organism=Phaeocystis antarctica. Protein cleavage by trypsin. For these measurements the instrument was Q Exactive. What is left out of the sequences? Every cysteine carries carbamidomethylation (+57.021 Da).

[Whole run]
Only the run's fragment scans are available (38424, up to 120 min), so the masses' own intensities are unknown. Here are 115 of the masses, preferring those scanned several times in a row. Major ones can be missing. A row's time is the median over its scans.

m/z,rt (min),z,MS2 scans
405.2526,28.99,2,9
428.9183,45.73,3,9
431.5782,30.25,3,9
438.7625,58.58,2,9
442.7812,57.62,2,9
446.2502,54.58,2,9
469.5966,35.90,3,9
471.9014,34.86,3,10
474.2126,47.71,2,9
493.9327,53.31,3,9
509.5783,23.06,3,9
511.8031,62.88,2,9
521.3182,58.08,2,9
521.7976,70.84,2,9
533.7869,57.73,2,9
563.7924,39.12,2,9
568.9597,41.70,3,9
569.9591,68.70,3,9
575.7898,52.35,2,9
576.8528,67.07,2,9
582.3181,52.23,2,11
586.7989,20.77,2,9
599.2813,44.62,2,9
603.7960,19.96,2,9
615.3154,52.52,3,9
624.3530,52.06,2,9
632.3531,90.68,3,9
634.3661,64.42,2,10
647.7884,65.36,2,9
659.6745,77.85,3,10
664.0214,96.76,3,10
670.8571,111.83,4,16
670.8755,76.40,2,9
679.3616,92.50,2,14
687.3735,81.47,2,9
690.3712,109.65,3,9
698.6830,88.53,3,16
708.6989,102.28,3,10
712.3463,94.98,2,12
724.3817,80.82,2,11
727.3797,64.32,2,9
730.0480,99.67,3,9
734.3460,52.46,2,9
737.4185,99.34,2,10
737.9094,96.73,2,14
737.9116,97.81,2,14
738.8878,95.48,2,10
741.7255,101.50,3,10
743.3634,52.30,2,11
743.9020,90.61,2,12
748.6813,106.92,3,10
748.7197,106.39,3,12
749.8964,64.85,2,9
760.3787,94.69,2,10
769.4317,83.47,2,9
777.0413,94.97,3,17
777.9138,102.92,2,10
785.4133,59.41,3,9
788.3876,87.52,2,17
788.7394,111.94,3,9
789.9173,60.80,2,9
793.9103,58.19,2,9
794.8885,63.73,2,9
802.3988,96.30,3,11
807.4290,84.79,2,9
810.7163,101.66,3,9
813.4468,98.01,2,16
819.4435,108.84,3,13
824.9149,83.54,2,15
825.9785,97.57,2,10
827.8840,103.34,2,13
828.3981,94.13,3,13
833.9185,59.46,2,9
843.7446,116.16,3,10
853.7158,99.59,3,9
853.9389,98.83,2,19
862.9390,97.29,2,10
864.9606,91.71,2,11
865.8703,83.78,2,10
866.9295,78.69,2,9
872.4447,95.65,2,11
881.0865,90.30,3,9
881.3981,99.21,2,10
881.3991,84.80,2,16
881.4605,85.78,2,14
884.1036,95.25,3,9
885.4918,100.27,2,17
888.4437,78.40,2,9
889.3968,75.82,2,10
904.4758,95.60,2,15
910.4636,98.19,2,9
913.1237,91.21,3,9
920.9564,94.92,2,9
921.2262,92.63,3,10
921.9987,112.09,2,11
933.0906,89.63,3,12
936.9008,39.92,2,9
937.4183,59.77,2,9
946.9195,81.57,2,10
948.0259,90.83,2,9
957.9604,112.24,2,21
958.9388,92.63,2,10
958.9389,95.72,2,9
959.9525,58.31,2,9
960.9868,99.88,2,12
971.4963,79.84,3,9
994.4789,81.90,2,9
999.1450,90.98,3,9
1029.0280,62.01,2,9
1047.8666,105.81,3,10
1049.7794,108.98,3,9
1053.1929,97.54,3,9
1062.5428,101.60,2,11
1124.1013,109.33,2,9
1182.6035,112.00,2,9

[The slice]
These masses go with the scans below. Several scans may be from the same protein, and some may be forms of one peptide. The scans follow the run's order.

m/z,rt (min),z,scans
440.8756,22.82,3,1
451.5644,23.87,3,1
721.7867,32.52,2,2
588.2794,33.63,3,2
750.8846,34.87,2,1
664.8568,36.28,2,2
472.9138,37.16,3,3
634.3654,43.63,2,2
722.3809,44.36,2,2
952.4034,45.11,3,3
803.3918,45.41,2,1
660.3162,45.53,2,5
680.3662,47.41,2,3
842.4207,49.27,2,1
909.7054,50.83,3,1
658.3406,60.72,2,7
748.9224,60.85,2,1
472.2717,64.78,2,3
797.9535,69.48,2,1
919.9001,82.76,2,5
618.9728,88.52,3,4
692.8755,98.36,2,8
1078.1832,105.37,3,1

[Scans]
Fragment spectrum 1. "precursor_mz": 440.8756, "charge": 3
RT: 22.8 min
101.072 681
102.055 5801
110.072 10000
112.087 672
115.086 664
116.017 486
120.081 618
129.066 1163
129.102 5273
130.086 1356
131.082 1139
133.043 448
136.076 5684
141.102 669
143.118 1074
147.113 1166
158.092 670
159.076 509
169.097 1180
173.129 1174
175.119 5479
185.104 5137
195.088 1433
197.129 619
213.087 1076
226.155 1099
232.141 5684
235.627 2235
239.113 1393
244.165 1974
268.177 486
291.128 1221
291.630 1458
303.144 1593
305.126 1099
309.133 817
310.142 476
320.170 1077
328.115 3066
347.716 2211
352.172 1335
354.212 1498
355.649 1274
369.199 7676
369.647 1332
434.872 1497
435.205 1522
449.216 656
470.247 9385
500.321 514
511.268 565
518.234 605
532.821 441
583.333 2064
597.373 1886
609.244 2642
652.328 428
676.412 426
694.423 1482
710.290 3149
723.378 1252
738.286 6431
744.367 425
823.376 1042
Fragment ions: [(102.06, "E immonium"), (110.07, "H immonium"), (112.09, "R-NH3 immonium"), (133.04, "C(cam) immonium"), (136.08, "Y immonium"), (158.09, "y_1-NH3"), (175.12, "y_1"), (185.10, "y_3 2+"), (195.09, "int(HG)"), (232.14, "y_2"), (235.63, "y_4 2+"), (239.11, "int(TH)"), (303.14, "b_2-NH3"), (305.13, "b_4 2+"), (320.17, "b_2"), (352.17, "y_3-NH3"), (369.20, "y_3"), (369.65, "b_5 2+"), (434.87, "precursor-H2O 3+"), (435.21, "precursor-NH3 3+"), (449.22, "b_3"), (470.25, "y_4"), (583.33, "y_5"), (609.24, "b_4"), (710.29, "a_5"), (738.29, "b_5")]
Matches:
1. YRECELTHGR, 99%
Protein: Chlorophyll a-b binding protein, chloroplastic (PANT1444_LOCUS19704, A0A7S0I2C9)

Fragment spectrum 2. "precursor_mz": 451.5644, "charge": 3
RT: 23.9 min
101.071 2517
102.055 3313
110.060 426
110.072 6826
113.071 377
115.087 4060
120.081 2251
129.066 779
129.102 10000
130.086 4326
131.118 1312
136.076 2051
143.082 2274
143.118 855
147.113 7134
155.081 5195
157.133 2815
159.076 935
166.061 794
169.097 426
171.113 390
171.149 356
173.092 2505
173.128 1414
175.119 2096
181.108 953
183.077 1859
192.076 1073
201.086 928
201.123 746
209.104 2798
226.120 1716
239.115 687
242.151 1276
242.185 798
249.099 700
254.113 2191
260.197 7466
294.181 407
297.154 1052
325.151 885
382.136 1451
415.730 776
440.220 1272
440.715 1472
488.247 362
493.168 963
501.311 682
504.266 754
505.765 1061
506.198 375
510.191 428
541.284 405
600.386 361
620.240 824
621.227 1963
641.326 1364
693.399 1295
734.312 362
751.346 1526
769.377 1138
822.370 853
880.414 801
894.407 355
Fragment ions: [(101.07, "Q immonium"), (102.06, "a_1"), (110.07, "H immonium"), (115.09, "int(AA-CO)"), (129.10, "y_1-H2O"), (130.09, "y_1-NH3"), (143.08, "int(AA)"), (147.11, "y_1"), (173.09, "a_2"), (183.08, "b_2-H2O"), (201.09, "b_2"), (242.15, "int(LQ)"), (242.19, "y_2-H2O"), (254.11, "b_3-H2O"), (260.20, "y_2"), (325.15, "b_4-H2O"), (382.14, "int(HED)"), (440.22, "y_7-H2O 2+"), (440.72, "y_7-NH3 2+"), (504.27, "y_4"), (505.77, "y_8 2+"), (510.19, "int(QHED)"), (541.28, "y_9 2+"), (641.33, "y_5"), (769.38, "y_6"), (880.41, "y_7-NH3")]
Matches:
1. EAAALQQHEDIK, 99%
Protein: protein-synthesizing GTPase (PANT1444_LOCUS15271, A0A7S0EZC6)

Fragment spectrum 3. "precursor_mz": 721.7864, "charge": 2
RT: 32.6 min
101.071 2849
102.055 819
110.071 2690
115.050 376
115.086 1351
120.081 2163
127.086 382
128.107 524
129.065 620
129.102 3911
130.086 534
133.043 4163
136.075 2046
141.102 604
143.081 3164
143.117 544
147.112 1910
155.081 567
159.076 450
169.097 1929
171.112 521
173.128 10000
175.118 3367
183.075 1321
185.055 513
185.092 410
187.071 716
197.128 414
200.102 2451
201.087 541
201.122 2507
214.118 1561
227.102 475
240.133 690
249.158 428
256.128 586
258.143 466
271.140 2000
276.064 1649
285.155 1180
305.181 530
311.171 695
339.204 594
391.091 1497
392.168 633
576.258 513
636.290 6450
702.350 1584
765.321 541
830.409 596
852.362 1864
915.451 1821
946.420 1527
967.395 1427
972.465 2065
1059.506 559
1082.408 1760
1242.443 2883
Fragment ions: [(102.06, "E immonium"), (120.08, "F immonium"), (133.04, "C(cam) immonium"), (173.13, "a_2"), (175.12, "y_1"), (201.12, "b_2"), (391.09, "int(CDD)"), (392.17, "y_3"), (636.29, "y_5"), (765.32, "y_6"), (852.36, "y_7"), (967.40, "y_8"), (1082.41, "y_9"), (1242.44, "y_10")]
Matches:
1. TVCDDSEPFGCR, 99%
Protein: Prolyl 4-hydroxylase alpha subunit domain-containing protein (PANT1444_LOCUS6064, A0A7S0HG85)

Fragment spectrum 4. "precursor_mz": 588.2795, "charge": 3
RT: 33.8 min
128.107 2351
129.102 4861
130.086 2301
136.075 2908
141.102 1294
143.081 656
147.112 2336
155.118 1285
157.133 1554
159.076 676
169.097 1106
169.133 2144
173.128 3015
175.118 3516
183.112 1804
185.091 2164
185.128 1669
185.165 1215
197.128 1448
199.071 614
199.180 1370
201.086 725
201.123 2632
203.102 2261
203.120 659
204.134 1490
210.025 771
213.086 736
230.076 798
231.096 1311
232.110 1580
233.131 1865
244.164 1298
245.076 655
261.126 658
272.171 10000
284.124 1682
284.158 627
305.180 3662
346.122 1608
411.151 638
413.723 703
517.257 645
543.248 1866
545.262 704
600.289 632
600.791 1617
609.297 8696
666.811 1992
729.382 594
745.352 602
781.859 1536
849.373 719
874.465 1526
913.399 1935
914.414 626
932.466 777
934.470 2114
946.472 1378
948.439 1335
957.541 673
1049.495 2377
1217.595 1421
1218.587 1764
Fragment ions: [(129.10, "y_1-H2O"), (130.09, "y_1-NH3"), (147.11, "y_1"), (173.13, "a_2"), (183.11, "b_2-H2O"), (201.12, "b_2"), (204.13, "y_2"), (284.12, "int(DPA)"), (284.16, "b_3-H2O"), (305.18, "y_3"), (346.12, "int(TED)"), (517.26, "y_5"), (600.29, "y_11-H2O 2+"), (600.79, "y_11-NH3 2+"), (609.30, "y_11 2+"), (666.81, "y_12 2+"), (781.86, "y_14 2+"), (934.47, "y_8"), (1049.50, "y_9"), (1217.60, "y_11")]
Matches:
1. VTTEDPADNFRPDTGK, 99%
Protein: Pyruvate carboxylase (PANT1444_LOCUS3711, A0A7S0E4E3)

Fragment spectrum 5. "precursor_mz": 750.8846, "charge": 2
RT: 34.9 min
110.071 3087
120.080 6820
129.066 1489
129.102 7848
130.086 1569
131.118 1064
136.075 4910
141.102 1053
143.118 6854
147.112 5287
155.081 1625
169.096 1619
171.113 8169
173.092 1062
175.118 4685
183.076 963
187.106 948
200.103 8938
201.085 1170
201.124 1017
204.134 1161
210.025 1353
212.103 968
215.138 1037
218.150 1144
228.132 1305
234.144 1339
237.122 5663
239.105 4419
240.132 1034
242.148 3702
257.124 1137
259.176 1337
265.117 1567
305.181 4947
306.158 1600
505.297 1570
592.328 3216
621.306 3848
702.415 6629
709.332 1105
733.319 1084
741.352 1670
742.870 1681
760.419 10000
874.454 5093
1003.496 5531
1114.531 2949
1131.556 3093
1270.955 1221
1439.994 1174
Fragment ions: [(129.10, "y_1-H2O"), (130.09, "y_1-NH3"), (141.10, "int(PA-CO)"), (143.12, "a_2"), (147.11, "y_1"), (169.10, "int(PA)"), (171.11, "b_2"), (200.10, "int(AQ)"), (201.12, "y_2-NH3"), (212.10, "int(NP)"), (218.15, "y_2"), (242.15, "b_3"), (257.12, "int(QQ)"), (305.18, "y_3"), (505.30, "y_5"), (592.33, "y_6"), (621.31, "y_12-H2O 2+"), (741.35, "b_7"), (760.42, "y_8"), (874.45, "y_9"), (1003.50, "y_10"), (1114.53, "y_11-NH3"), (1131.56, "y_11")]
Matches:
1. GLAQQENPASSLSAK, 99%
Protein: Cyclic nucleotide-binding domain-containing protein (PANT1444_LOCUS12084, A0A7S0ER39)

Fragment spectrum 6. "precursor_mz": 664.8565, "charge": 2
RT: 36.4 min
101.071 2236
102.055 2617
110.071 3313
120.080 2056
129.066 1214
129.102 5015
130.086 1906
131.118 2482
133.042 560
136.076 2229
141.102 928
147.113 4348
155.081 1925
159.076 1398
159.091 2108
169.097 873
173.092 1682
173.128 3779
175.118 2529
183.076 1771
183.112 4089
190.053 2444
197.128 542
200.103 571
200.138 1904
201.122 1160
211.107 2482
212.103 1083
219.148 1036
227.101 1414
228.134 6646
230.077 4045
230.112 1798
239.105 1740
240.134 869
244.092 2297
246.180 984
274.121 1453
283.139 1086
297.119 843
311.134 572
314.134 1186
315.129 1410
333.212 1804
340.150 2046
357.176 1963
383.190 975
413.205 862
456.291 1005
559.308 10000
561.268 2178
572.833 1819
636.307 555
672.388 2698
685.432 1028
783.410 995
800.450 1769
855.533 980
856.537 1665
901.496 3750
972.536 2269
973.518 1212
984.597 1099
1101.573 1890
Fragment ions: [(101.07, "Q immonium"), (102.06, "E immonium"), (129.10, "y_1-H2O"), (130.09, "y_1-NH3"), (147.11, "y_1"), (200.14, "a_2"), (211.11, "b_2-NH3"), (228.13, "b_2"), (246.18, "y_2"), (297.12, "int(NEA-H2O)"), (314.13, "int(PES)"), (315.13, "int(NEA)"), (333.21, "y_3"), (340.15, "b_3-NH3"), (357.18, "b_3"), (413.21, "int(PESV)"), (559.31, "y_5"), (672.39, "y_6"), (800.45, "y_7"), (901.50, "y_8"), (972.54, "y_9"), (1101.57, "y_10")]
Matches:
1. LNEATQLPESVK, 99%
Protein: Cyclic nucleotide-binding domain-containing protein (PANT1444_LOCUS12084, A0A7S0ER39)

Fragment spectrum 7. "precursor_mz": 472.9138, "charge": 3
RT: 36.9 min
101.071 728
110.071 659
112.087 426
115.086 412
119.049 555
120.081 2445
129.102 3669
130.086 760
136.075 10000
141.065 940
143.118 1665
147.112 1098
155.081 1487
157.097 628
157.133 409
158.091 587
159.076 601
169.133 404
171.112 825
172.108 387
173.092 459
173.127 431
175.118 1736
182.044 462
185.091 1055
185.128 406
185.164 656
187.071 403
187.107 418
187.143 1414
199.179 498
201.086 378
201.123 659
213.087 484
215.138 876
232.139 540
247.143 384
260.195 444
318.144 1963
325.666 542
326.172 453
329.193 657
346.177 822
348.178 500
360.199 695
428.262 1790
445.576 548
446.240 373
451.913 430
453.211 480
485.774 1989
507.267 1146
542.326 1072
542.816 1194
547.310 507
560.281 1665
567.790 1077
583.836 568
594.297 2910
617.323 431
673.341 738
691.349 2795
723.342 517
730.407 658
Fragment ions: [(112.09, "R-NH3 immonium"), (158.09, "y_1-NH3"), (159.08, "a_2"), (175.12, "y_1"), (187.07, "b_2"), (232.14, "y_2"), (329.19, "y_3"), (428.26, "y_8 2+"), (485.77, "y_9 2+"), (673.34, "y_12 2+")]
Matches:
1. ADM[Oxidation]LDSALVRPGR, 99%
Protein: AAA+ ATPase domain-containing protein (PANT1444_LOCUS16440, A0A7S0HTR0)
Probable second peptide in the scan: GGKPGYYPSFQGR (3+, m/z 471.90): y_3 360.20, y_4 507.27, b_6 560.28, y_5 594.30, y_6 691.35, b_7 723.34

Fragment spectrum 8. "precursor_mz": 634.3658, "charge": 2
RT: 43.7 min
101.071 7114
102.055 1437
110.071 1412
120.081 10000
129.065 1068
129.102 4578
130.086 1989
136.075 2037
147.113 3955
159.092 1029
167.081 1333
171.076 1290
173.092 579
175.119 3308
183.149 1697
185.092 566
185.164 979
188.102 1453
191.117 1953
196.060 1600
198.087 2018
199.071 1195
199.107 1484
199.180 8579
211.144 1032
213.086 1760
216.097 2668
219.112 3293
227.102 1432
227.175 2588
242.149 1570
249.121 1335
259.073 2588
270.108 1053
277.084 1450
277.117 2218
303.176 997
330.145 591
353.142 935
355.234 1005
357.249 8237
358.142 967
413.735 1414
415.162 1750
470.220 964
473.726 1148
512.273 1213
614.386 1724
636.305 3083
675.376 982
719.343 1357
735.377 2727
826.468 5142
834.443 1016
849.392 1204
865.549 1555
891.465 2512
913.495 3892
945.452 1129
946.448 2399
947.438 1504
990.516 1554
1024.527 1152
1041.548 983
Fragment ions: [(101.07, "Q immonium"), (129.10, "y_1-H2O"), (130.09, "y_1-NH3"), (147.11, "y_1"), (199.18, "a_2"), (227.18, "b_2"), (270.11, "int(PDG)"), (355.23, "b_3"), (357.25, "y_3"), (413.74, "y_8 2+"), (470.22, "int(PDGTV)"), (512.27, "y_10-H2O 2+"), (614.39, "y_6"), (826.47, "y_8"), (913.50, "y_9"), (990.52, "b_10-H2O"), (1024.53, "y_10-NH3"), (1041.55, "y_10")]
Matches:
1. LLQSPDGTVPIK, 99%
Protein: Uncharacterized protein (PANT1444_LOCUS14347, A0A7S0HNP2)

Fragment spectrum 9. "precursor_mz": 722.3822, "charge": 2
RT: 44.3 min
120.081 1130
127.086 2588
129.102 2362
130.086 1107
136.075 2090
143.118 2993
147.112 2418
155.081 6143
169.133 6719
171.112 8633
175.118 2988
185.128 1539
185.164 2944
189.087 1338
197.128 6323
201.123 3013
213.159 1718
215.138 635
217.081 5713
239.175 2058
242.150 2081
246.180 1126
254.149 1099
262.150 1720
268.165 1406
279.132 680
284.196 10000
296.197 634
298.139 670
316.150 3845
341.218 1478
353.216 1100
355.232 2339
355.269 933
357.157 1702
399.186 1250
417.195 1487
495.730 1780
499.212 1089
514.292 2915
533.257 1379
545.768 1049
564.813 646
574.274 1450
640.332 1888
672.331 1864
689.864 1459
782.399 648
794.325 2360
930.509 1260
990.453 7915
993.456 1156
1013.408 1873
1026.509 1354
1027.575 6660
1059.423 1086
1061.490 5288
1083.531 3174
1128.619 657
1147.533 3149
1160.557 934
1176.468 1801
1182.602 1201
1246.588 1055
Fragment ions: [(129.10, "y_1-H2O"), (130.09, "y_1-NH3"), (143.12, "a_2"), (147.11, "y_1"), (171.11, "b_2"), (268.17, "int(VAP)"), (284.20, "b_3"), (316.15, "y_3-NH3"), (355.23, "int(ALVA)"), (357.16, "int(PVC)"), (495.73, "y_9 2+"), (533.26, "y_5"), (794.33, "y_7"), (990.45, "y_9"), (1061.49, "y_10"), (1160.56, "y_11")]
Matches:
1. VALVAPVCTAEGEK, 90%
Protein: protein-synthesizing GTPase (PANT1444_LOCUS15271, A0A7S0EZC6)

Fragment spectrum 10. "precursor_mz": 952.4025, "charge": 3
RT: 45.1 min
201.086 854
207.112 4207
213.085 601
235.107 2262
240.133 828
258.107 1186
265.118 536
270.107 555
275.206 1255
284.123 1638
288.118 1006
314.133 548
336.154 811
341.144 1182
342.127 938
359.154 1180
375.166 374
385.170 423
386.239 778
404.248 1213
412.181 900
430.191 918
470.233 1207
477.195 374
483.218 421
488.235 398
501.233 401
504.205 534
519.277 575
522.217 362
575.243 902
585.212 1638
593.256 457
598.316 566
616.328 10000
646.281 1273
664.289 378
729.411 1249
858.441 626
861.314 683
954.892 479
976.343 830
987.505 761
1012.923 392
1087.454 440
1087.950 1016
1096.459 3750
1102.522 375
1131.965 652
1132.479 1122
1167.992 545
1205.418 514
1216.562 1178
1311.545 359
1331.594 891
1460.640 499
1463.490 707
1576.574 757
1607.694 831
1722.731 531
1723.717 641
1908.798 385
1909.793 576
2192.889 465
Fragment ions: [(201.09, "int(EA)"), (207.11, "a_2"), (213.09, "int(PD)"), (235.11, "b_2"), (240.13, "int(AAP)"), (258.11, "int(GEA)"), (265.12, "int(YT)"), (270.11, "int(TGE-H2O)"), (275.21, "y_2"), (284.12, "int(PAD)"), (288.12, "int(TGE)"), (336.15, "b_3"), (341.14, "int(PADG)"), (342.13, "int(PDE)"), (359.15, "int(TGEA)"), (375.17, "b_4-H2O"), (386.24, "y_3-H2O"), (404.25, "y_3"), (504.21, "b_5-H2O"), (519.28, "y_4"), (522.22, "b_5"), (575.24, "b_6-H2O"), (585.21, "int(PADGED)"), (593.26, "b_6"), (598.32, "y_5-H2O"), (616.33, "y_5"), (646.28, "b_7-H2O"), (664.29, "b_7"), (729.41, "y_6"), (858.44, "y_7"), (954.89, "y_16 2+"), (987.51, "y_8"), (1087.45, "y_19-H2O 2+"), (1087.95, "y_19-NH3 2+"), (1096.46, "y_19 2+"), (1102.52, "y_9"), (1131.97, "y_20 2+"), (1216.56, "y_10"), (1331.59, "y_11"), (1460.64, "y_12"), (1607.69, "y_13"), (1722.73, "y_14"), (1908.80, "y_16"), (1909.79, "y_16 13C")]
Matches:
1. AYTGEAAPADGEDFEDNDEEIPDEKK, 99%
Protein: CobW/HypB/UreG nucleotide-binding domain-containing protein (PANT1444_LOCUS3767, A0A7S0HD81)

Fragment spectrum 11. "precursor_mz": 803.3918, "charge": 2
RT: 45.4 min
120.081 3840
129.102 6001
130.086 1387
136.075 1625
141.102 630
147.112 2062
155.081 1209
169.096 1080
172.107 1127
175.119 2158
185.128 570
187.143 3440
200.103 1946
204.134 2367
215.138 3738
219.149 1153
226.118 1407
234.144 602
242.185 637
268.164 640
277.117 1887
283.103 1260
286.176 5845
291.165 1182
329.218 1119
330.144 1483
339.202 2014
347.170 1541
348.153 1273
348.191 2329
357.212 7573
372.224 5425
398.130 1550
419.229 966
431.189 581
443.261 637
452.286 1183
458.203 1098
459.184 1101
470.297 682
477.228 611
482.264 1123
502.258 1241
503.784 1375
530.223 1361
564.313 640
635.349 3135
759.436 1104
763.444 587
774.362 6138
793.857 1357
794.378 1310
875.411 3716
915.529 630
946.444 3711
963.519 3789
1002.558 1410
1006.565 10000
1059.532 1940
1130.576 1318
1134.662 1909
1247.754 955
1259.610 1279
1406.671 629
Fragment ions: [(120.08, "F immonium"), (129.10, "y_1-H2O"), (130.09, "y_1-NH3"), (147.11, "y_1"), (172.11, "a_2"), (200.10, "b_2"), (204.13, "y_2"), (291.17, "y_3"), (330.14, "b_3-NH3"), (347.17, "b_3"), (348.15, "int(AFE)"), (348.19, "y_4"), (458.20, "b_4-H2O"), (459.18, "b_4-NH3"), (477.23, "y_5"), (530.22, "b_5-NH3"), (774.36, "y_8"), (794.38, "precursor-H2O 2+"), (875.41, "y_9"), (946.44, "y_10"), (1059.53, "y_11"), (1130.58, "y_12"), (1259.61, "y_13"), (1406.67, "y_14")]
Matches:
1. QAFEALATPAEEGSGK, 99%
Protein: EF-hand domain-containing protein (PANT1444_LOCUS20515, A0A7S0I4P1)
Probable second peptide in the scan: TIAAIKPPLANAAPAGK (2+, m/z 802.48): b_2 215.14, b_3 286.18, b_4 357.21, y_4 372.22, y_5 443.26, b_5 470.30, y_11 1006.57, y_12 1134.66

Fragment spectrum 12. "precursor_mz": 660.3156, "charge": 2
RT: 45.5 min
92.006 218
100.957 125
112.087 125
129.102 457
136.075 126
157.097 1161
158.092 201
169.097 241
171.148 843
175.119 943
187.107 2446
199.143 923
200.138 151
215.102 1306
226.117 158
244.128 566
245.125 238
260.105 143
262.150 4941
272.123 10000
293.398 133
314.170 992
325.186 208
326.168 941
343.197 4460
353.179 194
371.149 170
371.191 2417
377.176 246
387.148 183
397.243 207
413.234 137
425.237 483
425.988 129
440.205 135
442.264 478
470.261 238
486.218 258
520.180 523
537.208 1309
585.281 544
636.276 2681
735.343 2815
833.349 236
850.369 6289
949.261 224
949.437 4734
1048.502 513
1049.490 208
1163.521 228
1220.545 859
Fragment ions: [(112.09, "R-NH3 immonium"), (158.09, "y_1-NH3"), (175.12, "y_1"), (200.14, "a_2"), (343.20, "a_3"), (353.18, "b_3-H2O"), (371.19, "b_3"), (442.26, "a_4"), (470.26, "b_4"), (833.35, "y_7-NH3"), (850.37, "y_7"), (949.44, "y_8"), (1220.55, "y_10")]
Matches:
1. VQE[Methyl]VCGEDTLR, 40%
Protein: FAD-binding domain-containing protein (PANT1444_LOCUS13297, A0A7S0EUC4), if the peptide is right

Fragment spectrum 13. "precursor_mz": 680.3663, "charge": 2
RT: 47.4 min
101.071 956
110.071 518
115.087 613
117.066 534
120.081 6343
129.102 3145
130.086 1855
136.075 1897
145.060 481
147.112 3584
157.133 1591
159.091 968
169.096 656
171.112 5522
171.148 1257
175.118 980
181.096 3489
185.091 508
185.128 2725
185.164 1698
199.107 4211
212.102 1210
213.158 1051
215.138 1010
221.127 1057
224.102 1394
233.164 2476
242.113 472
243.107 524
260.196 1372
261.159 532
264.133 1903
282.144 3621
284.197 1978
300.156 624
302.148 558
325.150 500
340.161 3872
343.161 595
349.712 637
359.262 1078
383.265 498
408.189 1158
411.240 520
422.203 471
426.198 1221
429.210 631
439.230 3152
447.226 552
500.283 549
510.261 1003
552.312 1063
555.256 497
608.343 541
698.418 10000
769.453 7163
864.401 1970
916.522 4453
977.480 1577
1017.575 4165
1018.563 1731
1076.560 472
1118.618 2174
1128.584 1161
Fragment ions: [(101.07, "Q immonium"), (117.07, "a_2"), (120.08, "F immonium"), (129.10, "y_1-H2O"), (130.09, "y_1-NH3"), (145.06, "b_2"), (147.11, "y_1"), (169.10, "int(AP)"), (171.11, "int(PT-CO)"), (181.10, "int(PT-H2O)"), (185.09, "int(SP)"), (185.16, "int(VI-CO)"), (199.11, "int(PT)"), (212.10, "int(PN)"), (213.16, "int(VI)"), (224.10, "b_3-H2O"), (242.11, "b_3"), (243.11, "int(NQ)"), (260.20, "y_2"), (282.14, "int(PTT-H2O)"), (300.16, "int(PTT)"), (325.15, "b_4-H2O"), (340.16, "int(PNQ)"), (343.16, "b_4"), (349.71, "y_6 2+"), (359.26, "y_3"), (426.20, "b_5-H2O"), (439.23, "int(PNQV)"), (447.23, "int(PTTF)"), (500.28, "y_9-H2O 2+"), (552.31, "int(PNQVI)"), (608.34, "y_11 2+"), (698.42, "y_6"), (769.45, "y_7"), (916.52, "y_8"), (1017.58, "y_9"), (1118.62, "y_10")]
Matches:
1. GSPTTFAPNQVIK, 99%
Protein: peptidylprolyl isomerase (PANT1444_LOCUS20261, A0A7S0NF69)

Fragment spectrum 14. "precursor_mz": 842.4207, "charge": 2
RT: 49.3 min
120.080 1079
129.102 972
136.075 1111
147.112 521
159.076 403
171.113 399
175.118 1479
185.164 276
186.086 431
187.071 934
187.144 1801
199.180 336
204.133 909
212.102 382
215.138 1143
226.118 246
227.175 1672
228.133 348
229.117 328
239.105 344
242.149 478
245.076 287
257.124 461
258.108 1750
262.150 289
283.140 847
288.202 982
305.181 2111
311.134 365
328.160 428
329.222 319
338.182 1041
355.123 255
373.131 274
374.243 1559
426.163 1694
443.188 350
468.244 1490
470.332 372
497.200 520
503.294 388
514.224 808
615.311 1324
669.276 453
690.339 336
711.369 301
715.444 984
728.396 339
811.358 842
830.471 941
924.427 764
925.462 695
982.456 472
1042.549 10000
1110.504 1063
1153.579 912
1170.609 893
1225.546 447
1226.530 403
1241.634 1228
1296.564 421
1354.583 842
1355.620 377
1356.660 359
Fragment ions: [(159.08, "a_2"), (175.12, "y_1"), (186.09, "int(AN)"), (187.07, "b_2"), (226.12, "int(QP)"), (228.13, "int(VQ)"), (229.12, "int(DI)"), (242.15, "int(QL)"), (257.12, "int(AAN)"), (258.11, "b_3"), (262.15, "y_2"), (311.13, "b_4-H2O"), (328.16, "int(AANA)"), (426.16, "b_5-NH3"), (443.19, "b_5"), (497.20, "b_6-NH3"), (503.29, "y_4"), (514.22, "b_6"), (715.44, "y_6"), (830.47, "y_7"), (1042.55, "y_9"), (1153.58, "y_10-NH3"), (1170.61, "y_10"), (1241.63, "y_11")]
Matches:
1. ADAANAQPDDIVQLSR, 99%
Protein: B30.2/SPRY domain-containing protein (PANT1444_LOCUS16432, A0A7S0HTQ7)

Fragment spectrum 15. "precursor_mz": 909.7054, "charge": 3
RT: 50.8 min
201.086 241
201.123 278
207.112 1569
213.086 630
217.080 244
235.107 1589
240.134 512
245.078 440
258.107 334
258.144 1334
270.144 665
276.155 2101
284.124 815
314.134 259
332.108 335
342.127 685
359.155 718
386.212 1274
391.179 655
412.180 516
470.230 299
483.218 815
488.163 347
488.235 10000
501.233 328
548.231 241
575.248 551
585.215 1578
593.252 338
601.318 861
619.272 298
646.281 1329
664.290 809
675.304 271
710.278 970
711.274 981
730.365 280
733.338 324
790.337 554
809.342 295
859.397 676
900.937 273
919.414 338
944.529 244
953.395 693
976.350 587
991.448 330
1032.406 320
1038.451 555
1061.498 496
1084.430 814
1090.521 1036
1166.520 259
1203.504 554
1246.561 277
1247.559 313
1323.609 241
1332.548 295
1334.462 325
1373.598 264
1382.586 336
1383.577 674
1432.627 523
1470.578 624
Compared with scan 10, this peptide measures about 128.09 Da lighter. Recurring here: that scan's b_2, b_6 and b_7. Moved by the same mass: scan 10's y_3 to 276.16 (y_2 here), y_4 to 391.18 (y_3 here), y_5 to 488.24 (y_4 here), y_6 to 601.32 (y_5 here), y_7 to 730.37 (y_6 here).
Fragment ions: [(201.09, "int(EA)"), (207.11, "a_2"), (213.09, "int(PD)"), (217.08, "int(ED-CO)"), (235.11, "b_2"), (240.13, "int(AAP)"), (245.08, "int(ED)"), (258.11, "int(GEA)"), (258.14, "y_2-H2O"), (276.16, "y_2"), (284.12, "int(PAD)"), (342.13, "int(PDE)"), (359.16, "int(TGEA)"), (391.18, "y_3"), (470.23, "y_4-H2O"), (488.16, "int(NDEE)"), (488.24, "y_4"), (575.25, "b_6-H2O"), (585.22, "int(PADGED)"), (593.25, "b_6"), (601.32, "y_5"), (646.28, "b_7-H2O"), (664.29, "b_7"), (730.37, "y_6"), (859.40, "y_7"), (1032.41, "y_18 2+"), (1203.50, "y_10"), (1332.55, "y_11")]
Matches:
1. AYTGEAAPADGEDFEDNDEEIPDEK, 90%
Protein: CobW/HypB/UreG nucleotide-binding domain-containing protein (PANT1444_LOCUS3767, A0A7S0HD81)

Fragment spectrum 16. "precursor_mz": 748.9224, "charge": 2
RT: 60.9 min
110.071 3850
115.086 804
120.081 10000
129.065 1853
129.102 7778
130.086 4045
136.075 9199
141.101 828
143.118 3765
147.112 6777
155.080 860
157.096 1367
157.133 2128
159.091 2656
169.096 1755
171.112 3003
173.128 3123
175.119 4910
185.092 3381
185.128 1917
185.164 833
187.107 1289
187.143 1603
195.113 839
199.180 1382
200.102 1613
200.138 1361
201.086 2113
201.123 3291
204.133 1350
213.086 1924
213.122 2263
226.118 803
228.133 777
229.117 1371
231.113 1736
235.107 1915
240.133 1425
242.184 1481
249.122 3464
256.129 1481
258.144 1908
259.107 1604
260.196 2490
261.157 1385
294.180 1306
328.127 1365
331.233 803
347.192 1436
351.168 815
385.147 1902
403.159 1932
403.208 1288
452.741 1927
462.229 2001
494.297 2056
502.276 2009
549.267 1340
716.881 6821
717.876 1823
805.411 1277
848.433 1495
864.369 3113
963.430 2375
Fragment ions: no ion series assigned
Matches: not identified

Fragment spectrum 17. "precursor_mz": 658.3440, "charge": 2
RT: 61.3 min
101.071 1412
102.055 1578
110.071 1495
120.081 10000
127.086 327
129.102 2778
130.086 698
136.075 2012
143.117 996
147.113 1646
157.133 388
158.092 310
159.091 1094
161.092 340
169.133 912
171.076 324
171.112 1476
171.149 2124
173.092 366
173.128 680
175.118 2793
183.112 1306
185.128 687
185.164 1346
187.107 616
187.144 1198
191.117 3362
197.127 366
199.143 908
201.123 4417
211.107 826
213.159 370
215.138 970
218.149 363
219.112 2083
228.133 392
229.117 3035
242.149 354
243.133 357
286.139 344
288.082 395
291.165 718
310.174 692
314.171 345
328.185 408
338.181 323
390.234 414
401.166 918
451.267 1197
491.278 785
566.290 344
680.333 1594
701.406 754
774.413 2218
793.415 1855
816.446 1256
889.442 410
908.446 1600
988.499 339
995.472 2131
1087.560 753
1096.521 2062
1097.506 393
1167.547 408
Fragment ions: [(102.06, "a_1"), (129.10, "y_1-H2O"), (130.09, "y_1-NH3"), (147.11, "y_1"), (159.09, "W immonium"), (187.11, "y_2-NH3"), (201.12, "a_2"), (211.11, "b_2-H2O"), (229.12, "b_2"), (291.17, "y_3"), (310.17, "b_3-H2O"), (314.17, "int(VVD)"), (328.19, "b_3"), (390.23, "y_4"), (491.28, "y_5"), (774.41, "y_7"), (889.44, "y_8"), (908.45, "b_8-H2O"), (988.50, "y_9"), (1087.56, "y_10")]
Matches:
1. EVVVDPWTVSGK, 90%
Protein: Tryptophan--tRNA ligase, cytoplasmic (PANT1444_LOCUS5447, A0A7S0E8S0)

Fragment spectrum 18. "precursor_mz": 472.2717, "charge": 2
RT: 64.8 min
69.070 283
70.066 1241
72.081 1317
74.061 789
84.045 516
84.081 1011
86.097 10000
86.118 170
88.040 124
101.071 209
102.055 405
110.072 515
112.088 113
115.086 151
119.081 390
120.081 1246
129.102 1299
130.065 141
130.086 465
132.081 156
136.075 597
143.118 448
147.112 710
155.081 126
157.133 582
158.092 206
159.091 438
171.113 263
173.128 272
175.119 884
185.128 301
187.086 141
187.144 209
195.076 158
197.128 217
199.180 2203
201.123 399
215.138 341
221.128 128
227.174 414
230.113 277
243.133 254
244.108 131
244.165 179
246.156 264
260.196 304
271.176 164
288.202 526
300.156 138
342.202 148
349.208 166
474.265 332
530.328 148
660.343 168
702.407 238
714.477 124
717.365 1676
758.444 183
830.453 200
Fragment ions: [(84.05, "E-H2O immonium"), (86.10, "L/I immonium"), (102.06, "E immonium"), (112.09, "R-NH3 immonium"), (143.12, "int(IG-CO)"), (158.09, "y_1-NH3"), (159.09, "W immonium"), (171.11, "int(IG)"), (175.12, "y_1"), (199.18, "a_2"), (215.14, "int(EI-CO)"), (227.17, "b_2"), (243.13, "int(EI)"), (244.11, "int(GW)"), (271.18, "y_2-NH3"), (288.20, "y_2"), (300.16, "int(GEI)"), (474.27, "y_4"), (660.34, "y_5"), (717.37, "y_6"), (830.45, "y_7")]
Matches:
1. LIGWGEIR, 99%
Protein: protein-synthesizing GTPase (PANT1444_LOCUS15271, A0A7S0EZC6)

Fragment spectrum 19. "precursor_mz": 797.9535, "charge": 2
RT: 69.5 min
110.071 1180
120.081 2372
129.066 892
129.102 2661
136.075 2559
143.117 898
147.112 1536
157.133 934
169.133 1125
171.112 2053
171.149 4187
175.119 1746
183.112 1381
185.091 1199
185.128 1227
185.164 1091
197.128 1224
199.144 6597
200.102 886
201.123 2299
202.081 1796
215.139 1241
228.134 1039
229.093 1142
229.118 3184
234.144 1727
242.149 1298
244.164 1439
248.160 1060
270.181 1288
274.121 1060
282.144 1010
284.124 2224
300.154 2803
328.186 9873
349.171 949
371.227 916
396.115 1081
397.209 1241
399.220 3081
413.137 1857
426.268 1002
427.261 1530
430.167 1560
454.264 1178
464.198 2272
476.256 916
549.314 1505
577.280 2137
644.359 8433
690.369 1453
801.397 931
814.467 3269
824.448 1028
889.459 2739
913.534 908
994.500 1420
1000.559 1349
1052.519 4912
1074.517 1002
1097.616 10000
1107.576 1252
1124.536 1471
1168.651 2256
Fragment ions: [(129.10, "y_1-H2O"), (143.12, "int(VA-CO)"), (147.11, "y_1"), (171.11, "int(VA)"), (171.15, "a_2"), (185.09, "int(PS)"), (197.13, "int(LT-H2O)"), (199.14, "b_2"), (201.12, "int(VE-CO)"), (215.14, "int(LT)"), (229.12, "int(VE)"), (248.16, "y_2"), (270.18, "int(VGL)"), (282.14, "int(EVA-H2O)"), (284.12, "int(PAD)"), (300.15, "int(EVA)"), (328.19, "b_3"), (397.21, "int(EVAP)"), (399.22, "y_8-NH3 2+"), (454.26, "int(PSVGL)"), (549.31, "y_11 2+"), (644.36, "y_6"), (690.37, "y_14-NH3 2+"), (814.47, "y_8"), (913.53, "y_9"), (1000.56, "y_10"), (1097.62, "y_11"), (1168.65, "y_12")]
Matches:
1. VVEVAPSVGLPADLTK, 99%
Protein: Pyruvate carboxylase (PANT1444_LOCUS3711, A0A7S0E4E3)

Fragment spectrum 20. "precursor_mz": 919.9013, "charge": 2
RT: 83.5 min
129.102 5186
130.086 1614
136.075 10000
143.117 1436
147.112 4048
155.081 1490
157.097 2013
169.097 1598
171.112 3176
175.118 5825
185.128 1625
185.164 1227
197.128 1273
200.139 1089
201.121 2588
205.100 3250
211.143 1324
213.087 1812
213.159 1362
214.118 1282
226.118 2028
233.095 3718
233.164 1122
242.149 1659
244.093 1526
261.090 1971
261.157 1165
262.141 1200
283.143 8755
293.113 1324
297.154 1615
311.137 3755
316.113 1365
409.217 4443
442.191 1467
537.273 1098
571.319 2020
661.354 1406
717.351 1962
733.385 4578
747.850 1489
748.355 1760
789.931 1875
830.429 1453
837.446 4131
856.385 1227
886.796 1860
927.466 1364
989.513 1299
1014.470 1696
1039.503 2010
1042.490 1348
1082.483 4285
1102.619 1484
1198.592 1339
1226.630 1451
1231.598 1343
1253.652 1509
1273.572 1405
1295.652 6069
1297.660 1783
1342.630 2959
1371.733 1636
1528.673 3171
Fragment ions: [(136.08, "Y immonium"), (175.12, "y_1"), (283.14, "a_2"), (311.14, "b_2"), (409.22, "y_3"), (733.39, "y_6-NH3"), (837.45, "y_7"), (1039.50, "y_9"), (1528.67, "y_14")]
Matches:
1. FYADSDTSDSLLDSFR, 65%
Protein: EF-hand domain-containing protein (PANT1444_LOCUS20515, A0A7S0I4P1), if the peptide is right

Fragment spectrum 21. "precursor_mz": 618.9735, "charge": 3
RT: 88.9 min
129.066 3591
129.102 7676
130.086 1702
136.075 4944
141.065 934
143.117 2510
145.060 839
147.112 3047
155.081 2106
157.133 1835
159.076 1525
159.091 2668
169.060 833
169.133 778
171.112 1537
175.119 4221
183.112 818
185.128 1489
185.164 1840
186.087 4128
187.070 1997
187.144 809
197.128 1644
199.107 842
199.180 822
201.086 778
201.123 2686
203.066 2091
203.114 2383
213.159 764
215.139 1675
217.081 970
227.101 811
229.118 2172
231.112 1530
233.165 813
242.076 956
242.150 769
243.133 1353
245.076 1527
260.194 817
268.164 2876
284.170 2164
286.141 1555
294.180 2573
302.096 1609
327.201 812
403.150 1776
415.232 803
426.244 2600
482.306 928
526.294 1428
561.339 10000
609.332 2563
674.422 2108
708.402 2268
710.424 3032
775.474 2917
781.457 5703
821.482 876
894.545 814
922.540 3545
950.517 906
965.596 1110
Fragment ions: [(129.10, "y_1-H2O"), (130.09, "y_1-NH3"), (145.06, "b_2"), (147.11, "y_1"), (242.08, "b_3-H2O"), (284.17, "y_2"), (526.29, "y_4"), (710.42, "y_6"), (781.46, "y_7"), (894.55, "y_8"), (965.60, "y_9")]
Matches:
1. GSDGELSDEAIAAILEHK, 90%
Protein: Homoserine dehydrogenase (PANT1444_LOCUS19013, A0A7S0NDU2)

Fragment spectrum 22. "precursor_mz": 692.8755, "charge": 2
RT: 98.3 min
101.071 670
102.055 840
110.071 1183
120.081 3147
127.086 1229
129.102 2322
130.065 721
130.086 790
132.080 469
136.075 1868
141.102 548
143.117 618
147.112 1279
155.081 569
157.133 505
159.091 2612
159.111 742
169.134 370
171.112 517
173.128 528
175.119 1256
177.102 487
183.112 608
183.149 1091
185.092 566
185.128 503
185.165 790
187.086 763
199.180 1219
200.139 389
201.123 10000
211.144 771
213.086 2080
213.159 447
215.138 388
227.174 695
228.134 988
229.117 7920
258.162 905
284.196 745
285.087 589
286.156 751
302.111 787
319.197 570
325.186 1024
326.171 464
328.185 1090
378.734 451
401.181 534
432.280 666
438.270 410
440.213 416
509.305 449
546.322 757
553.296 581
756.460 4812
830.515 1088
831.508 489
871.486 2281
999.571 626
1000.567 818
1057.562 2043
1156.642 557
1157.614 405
Fragment ions: [(129.10, "y_1-H2O"), (130.09, "y_1-NH3"), (147.11, "y_1"), (157.13, "int(LA-CO)"), (159.09, "W immonium"), (183.15, "int(PL-CO)"), (185.09, "int(DP-CO)"), (185.13, "int(LA)"), (185.17, "int(IV-CO)"), (200.14, "int(LN-CO)"), (201.12, "a_2"), (211.14, "int(PL)"), (213.09, "int(DP)"), (213.16, "int(IV)"), (228.13, "int(LN)"), (229.12, "b_2"), (258.16, "int(VW-CO)"), (286.16, "int(VW)"), (302.11, "int(WD)"), (319.20, "y_3"), (325.19, "int(PLN)"), (326.17, "int(DPL)"), (328.19, "b_3"), (378.73, "y_7 2+"), (401.18, "int(VWD)"), (432.28, "y_4"), (438.27, "int(PLNL)"), (440.21, "int(DPLN)"), (509.31, "int(PLNLA)"), (546.32, "y_5"), (756.46, "y_7"), (871.49, "y_8"), (1057.56, "y_9"), (1156.64, "y_10")]
Matches:
1. DIVWDPLNLATK, 99%
Protein: Light harvesting protein (PANT1444_LOCUS7101, A0A7S0ED18)

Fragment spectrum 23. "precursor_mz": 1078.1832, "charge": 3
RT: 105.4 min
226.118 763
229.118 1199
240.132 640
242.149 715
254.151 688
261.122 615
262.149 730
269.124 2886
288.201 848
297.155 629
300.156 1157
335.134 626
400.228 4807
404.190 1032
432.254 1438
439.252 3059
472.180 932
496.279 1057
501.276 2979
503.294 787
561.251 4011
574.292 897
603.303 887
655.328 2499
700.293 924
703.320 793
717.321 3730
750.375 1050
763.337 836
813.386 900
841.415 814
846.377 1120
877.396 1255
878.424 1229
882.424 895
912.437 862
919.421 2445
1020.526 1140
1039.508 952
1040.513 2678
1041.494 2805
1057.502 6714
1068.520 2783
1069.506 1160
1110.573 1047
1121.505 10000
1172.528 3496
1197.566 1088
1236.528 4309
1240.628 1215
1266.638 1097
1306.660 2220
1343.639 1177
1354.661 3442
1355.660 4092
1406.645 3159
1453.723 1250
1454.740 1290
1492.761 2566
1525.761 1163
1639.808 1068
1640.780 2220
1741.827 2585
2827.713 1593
Fragment ions: [(269.12, "int(PGN)"), (335.13, "int(GNY)"), (400.23, "y_3"), (439.25, "int(PLLD)"), (501.28, "y_4"), (561.25, "y_9 2+"), (655.33, "int(PLLDTD)"), (763.34, "y_6"), (813.39, "y_7-CH4SO"), (877.40, "y_7"), (919.42, "y_16 2+"), (1057.50, "y_9-CH4SO"), (1110.57, "b_10"), (1121.51, "y_9"), (1172.53, "y_10-CH4SO"), (1236.53, "y_10"), (1406.65, "y_12"), (1492.76, "b_14")]
Matches:
1. VVPLLDTDWAGVEPGNYGIDPFNM[Oxidation]DTPQR, 90%
Protein: Light harvesting protein (PANT1444_LOCUS7101, A0A7S0ED18)

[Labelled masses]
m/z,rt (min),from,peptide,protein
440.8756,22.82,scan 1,YRECELTHGR,"Chlorophyll a-b binding protein, chloroplastic (A0A7S0I2C9)"
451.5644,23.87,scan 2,EAAALQQHEDIK,protein-synthesizing GTPase (A0A7S0EZC6)
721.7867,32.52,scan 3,TVCDDSEPFGCR,Prolyl 4-hydroxylase alpha subunit domain-containing protein (A0A7S0HG85)
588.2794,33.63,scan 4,VTTEDPADNFRPDTGK,Pyruvate carboxylase (A0A7S0E4E3)
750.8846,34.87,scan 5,GLAQQENPASSLSAK,Cyclic nucleotide-binding domain-containing protein (A0A7S0ER39)
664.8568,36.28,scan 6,LNEATQLPESVK,Cyclic nucleotide-binding domain-containing protein (A0A7S0ER39)
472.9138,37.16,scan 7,ADM[Oxidation]LDSALVRPGR,AAA+ ATPase domain-containing protein (A0A7S0HTR0)
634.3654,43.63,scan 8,LLQSPDGTVPIK,Uncharacterized protein (A0A7S0HNP2)
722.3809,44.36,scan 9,VALVAPVCTAEGEK,protein-synthesizing GTPase (A0A7S0EZC6)
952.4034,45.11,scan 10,AYTGEAAPADGEDFEDNDEEIPDEKK,CobW/HypB/UreG nucleotide-binding domain-containing protein (A0A7S0HD81)
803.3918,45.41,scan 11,QAFEALATPAEEGSGK,EF-hand domain-containing protein (A0A7S0I4P1)
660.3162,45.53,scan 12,VQE[Methyl]VCGEDTLR (only a guess),"FAD-binding domain-containing protein (A0A7S0EUC4), if the peptide is right"
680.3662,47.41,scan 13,GSPTTFAPNQVIK,peptidylprolyl isomerase (A0A7S0NF69)
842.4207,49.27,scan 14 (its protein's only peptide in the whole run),ADAANAQPDDIVQLSR,B30.2/SPRY domain-containing protein (A0A7S0HTQ7) (rests on one peptide)
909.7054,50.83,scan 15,AYTGEAAPADGEDFEDNDEEIPDEK,CobW/HypB/UreG nucleotide-binding domain-containing protein (A0A7S0HD81)
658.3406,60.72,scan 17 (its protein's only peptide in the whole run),EVVVDPWTVSGK,"Tryptophan--tRNA ligase, cytoplasmic (A0A7S0E8S0) (rests on one peptide)"
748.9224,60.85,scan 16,unknown,-
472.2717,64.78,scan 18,LIGWGEIR,protein-synthesizing GTPase (A0A7S0EZC6)
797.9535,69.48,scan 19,VVEVAPSVGLPADLTK,Pyruvate carboxylase (A0A7S0E4E3)
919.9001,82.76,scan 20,FYADSDTSDSLLDSFR (uncertain),"EF-hand domain-containing protein (A0A7S0I4P1), if the peptide is right"
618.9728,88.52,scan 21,GSDGELSDEAIAAILEHK,Homoserine dehydrogenase (A0A7S0NDU2)
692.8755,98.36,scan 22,DIVWDPLNLATK,Light harvesting protein (A0A7S0ED18)
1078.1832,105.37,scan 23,VVPLLDTDWAGVEPGNYGIDPFNM[Oxidation]DTPQR,Light harvesting protein (A0A7S0ED18)

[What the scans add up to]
- Scans 2, 9 and 18: 3 peptides of protein-synthesizing GTPase (PANT1444_LOCUS15271, A0A7S0EZC6). These scans cover residues 219-230, 449-462 and 475-482 of its 492 residues.
- Scans 4 and 19: 2 peptides of Pyruvate carboxylase (PANT1444_LOCUS3711, A0A7S0E4E3). These scans cover residues 272-287 and 377-392 of its 1186 residues.
- Scans 5 and 6: 2 peptides of Cyclic nucleotide-binding domain-containing protein (PANT1444_LOCUS12084, A0A7S0ER39). These scans cover residues 142-156 and 347-358 of its 416 residues.
- Scans 10 and 15: 2 peptides of CobW/HypB/UreG nucleotide-binding domain-containing protein (PANT1444_LOCUS3767, A0A7S0HD81). These scans cover residues 90-115 of its 267 residues.
- Scans 22 and 23: 2 peptides of Light harvesting protein (PANT1444_LOCUS7101, A0A7S0ED18). These scans cover residues 49-60 and 134-162 of its 193 residues.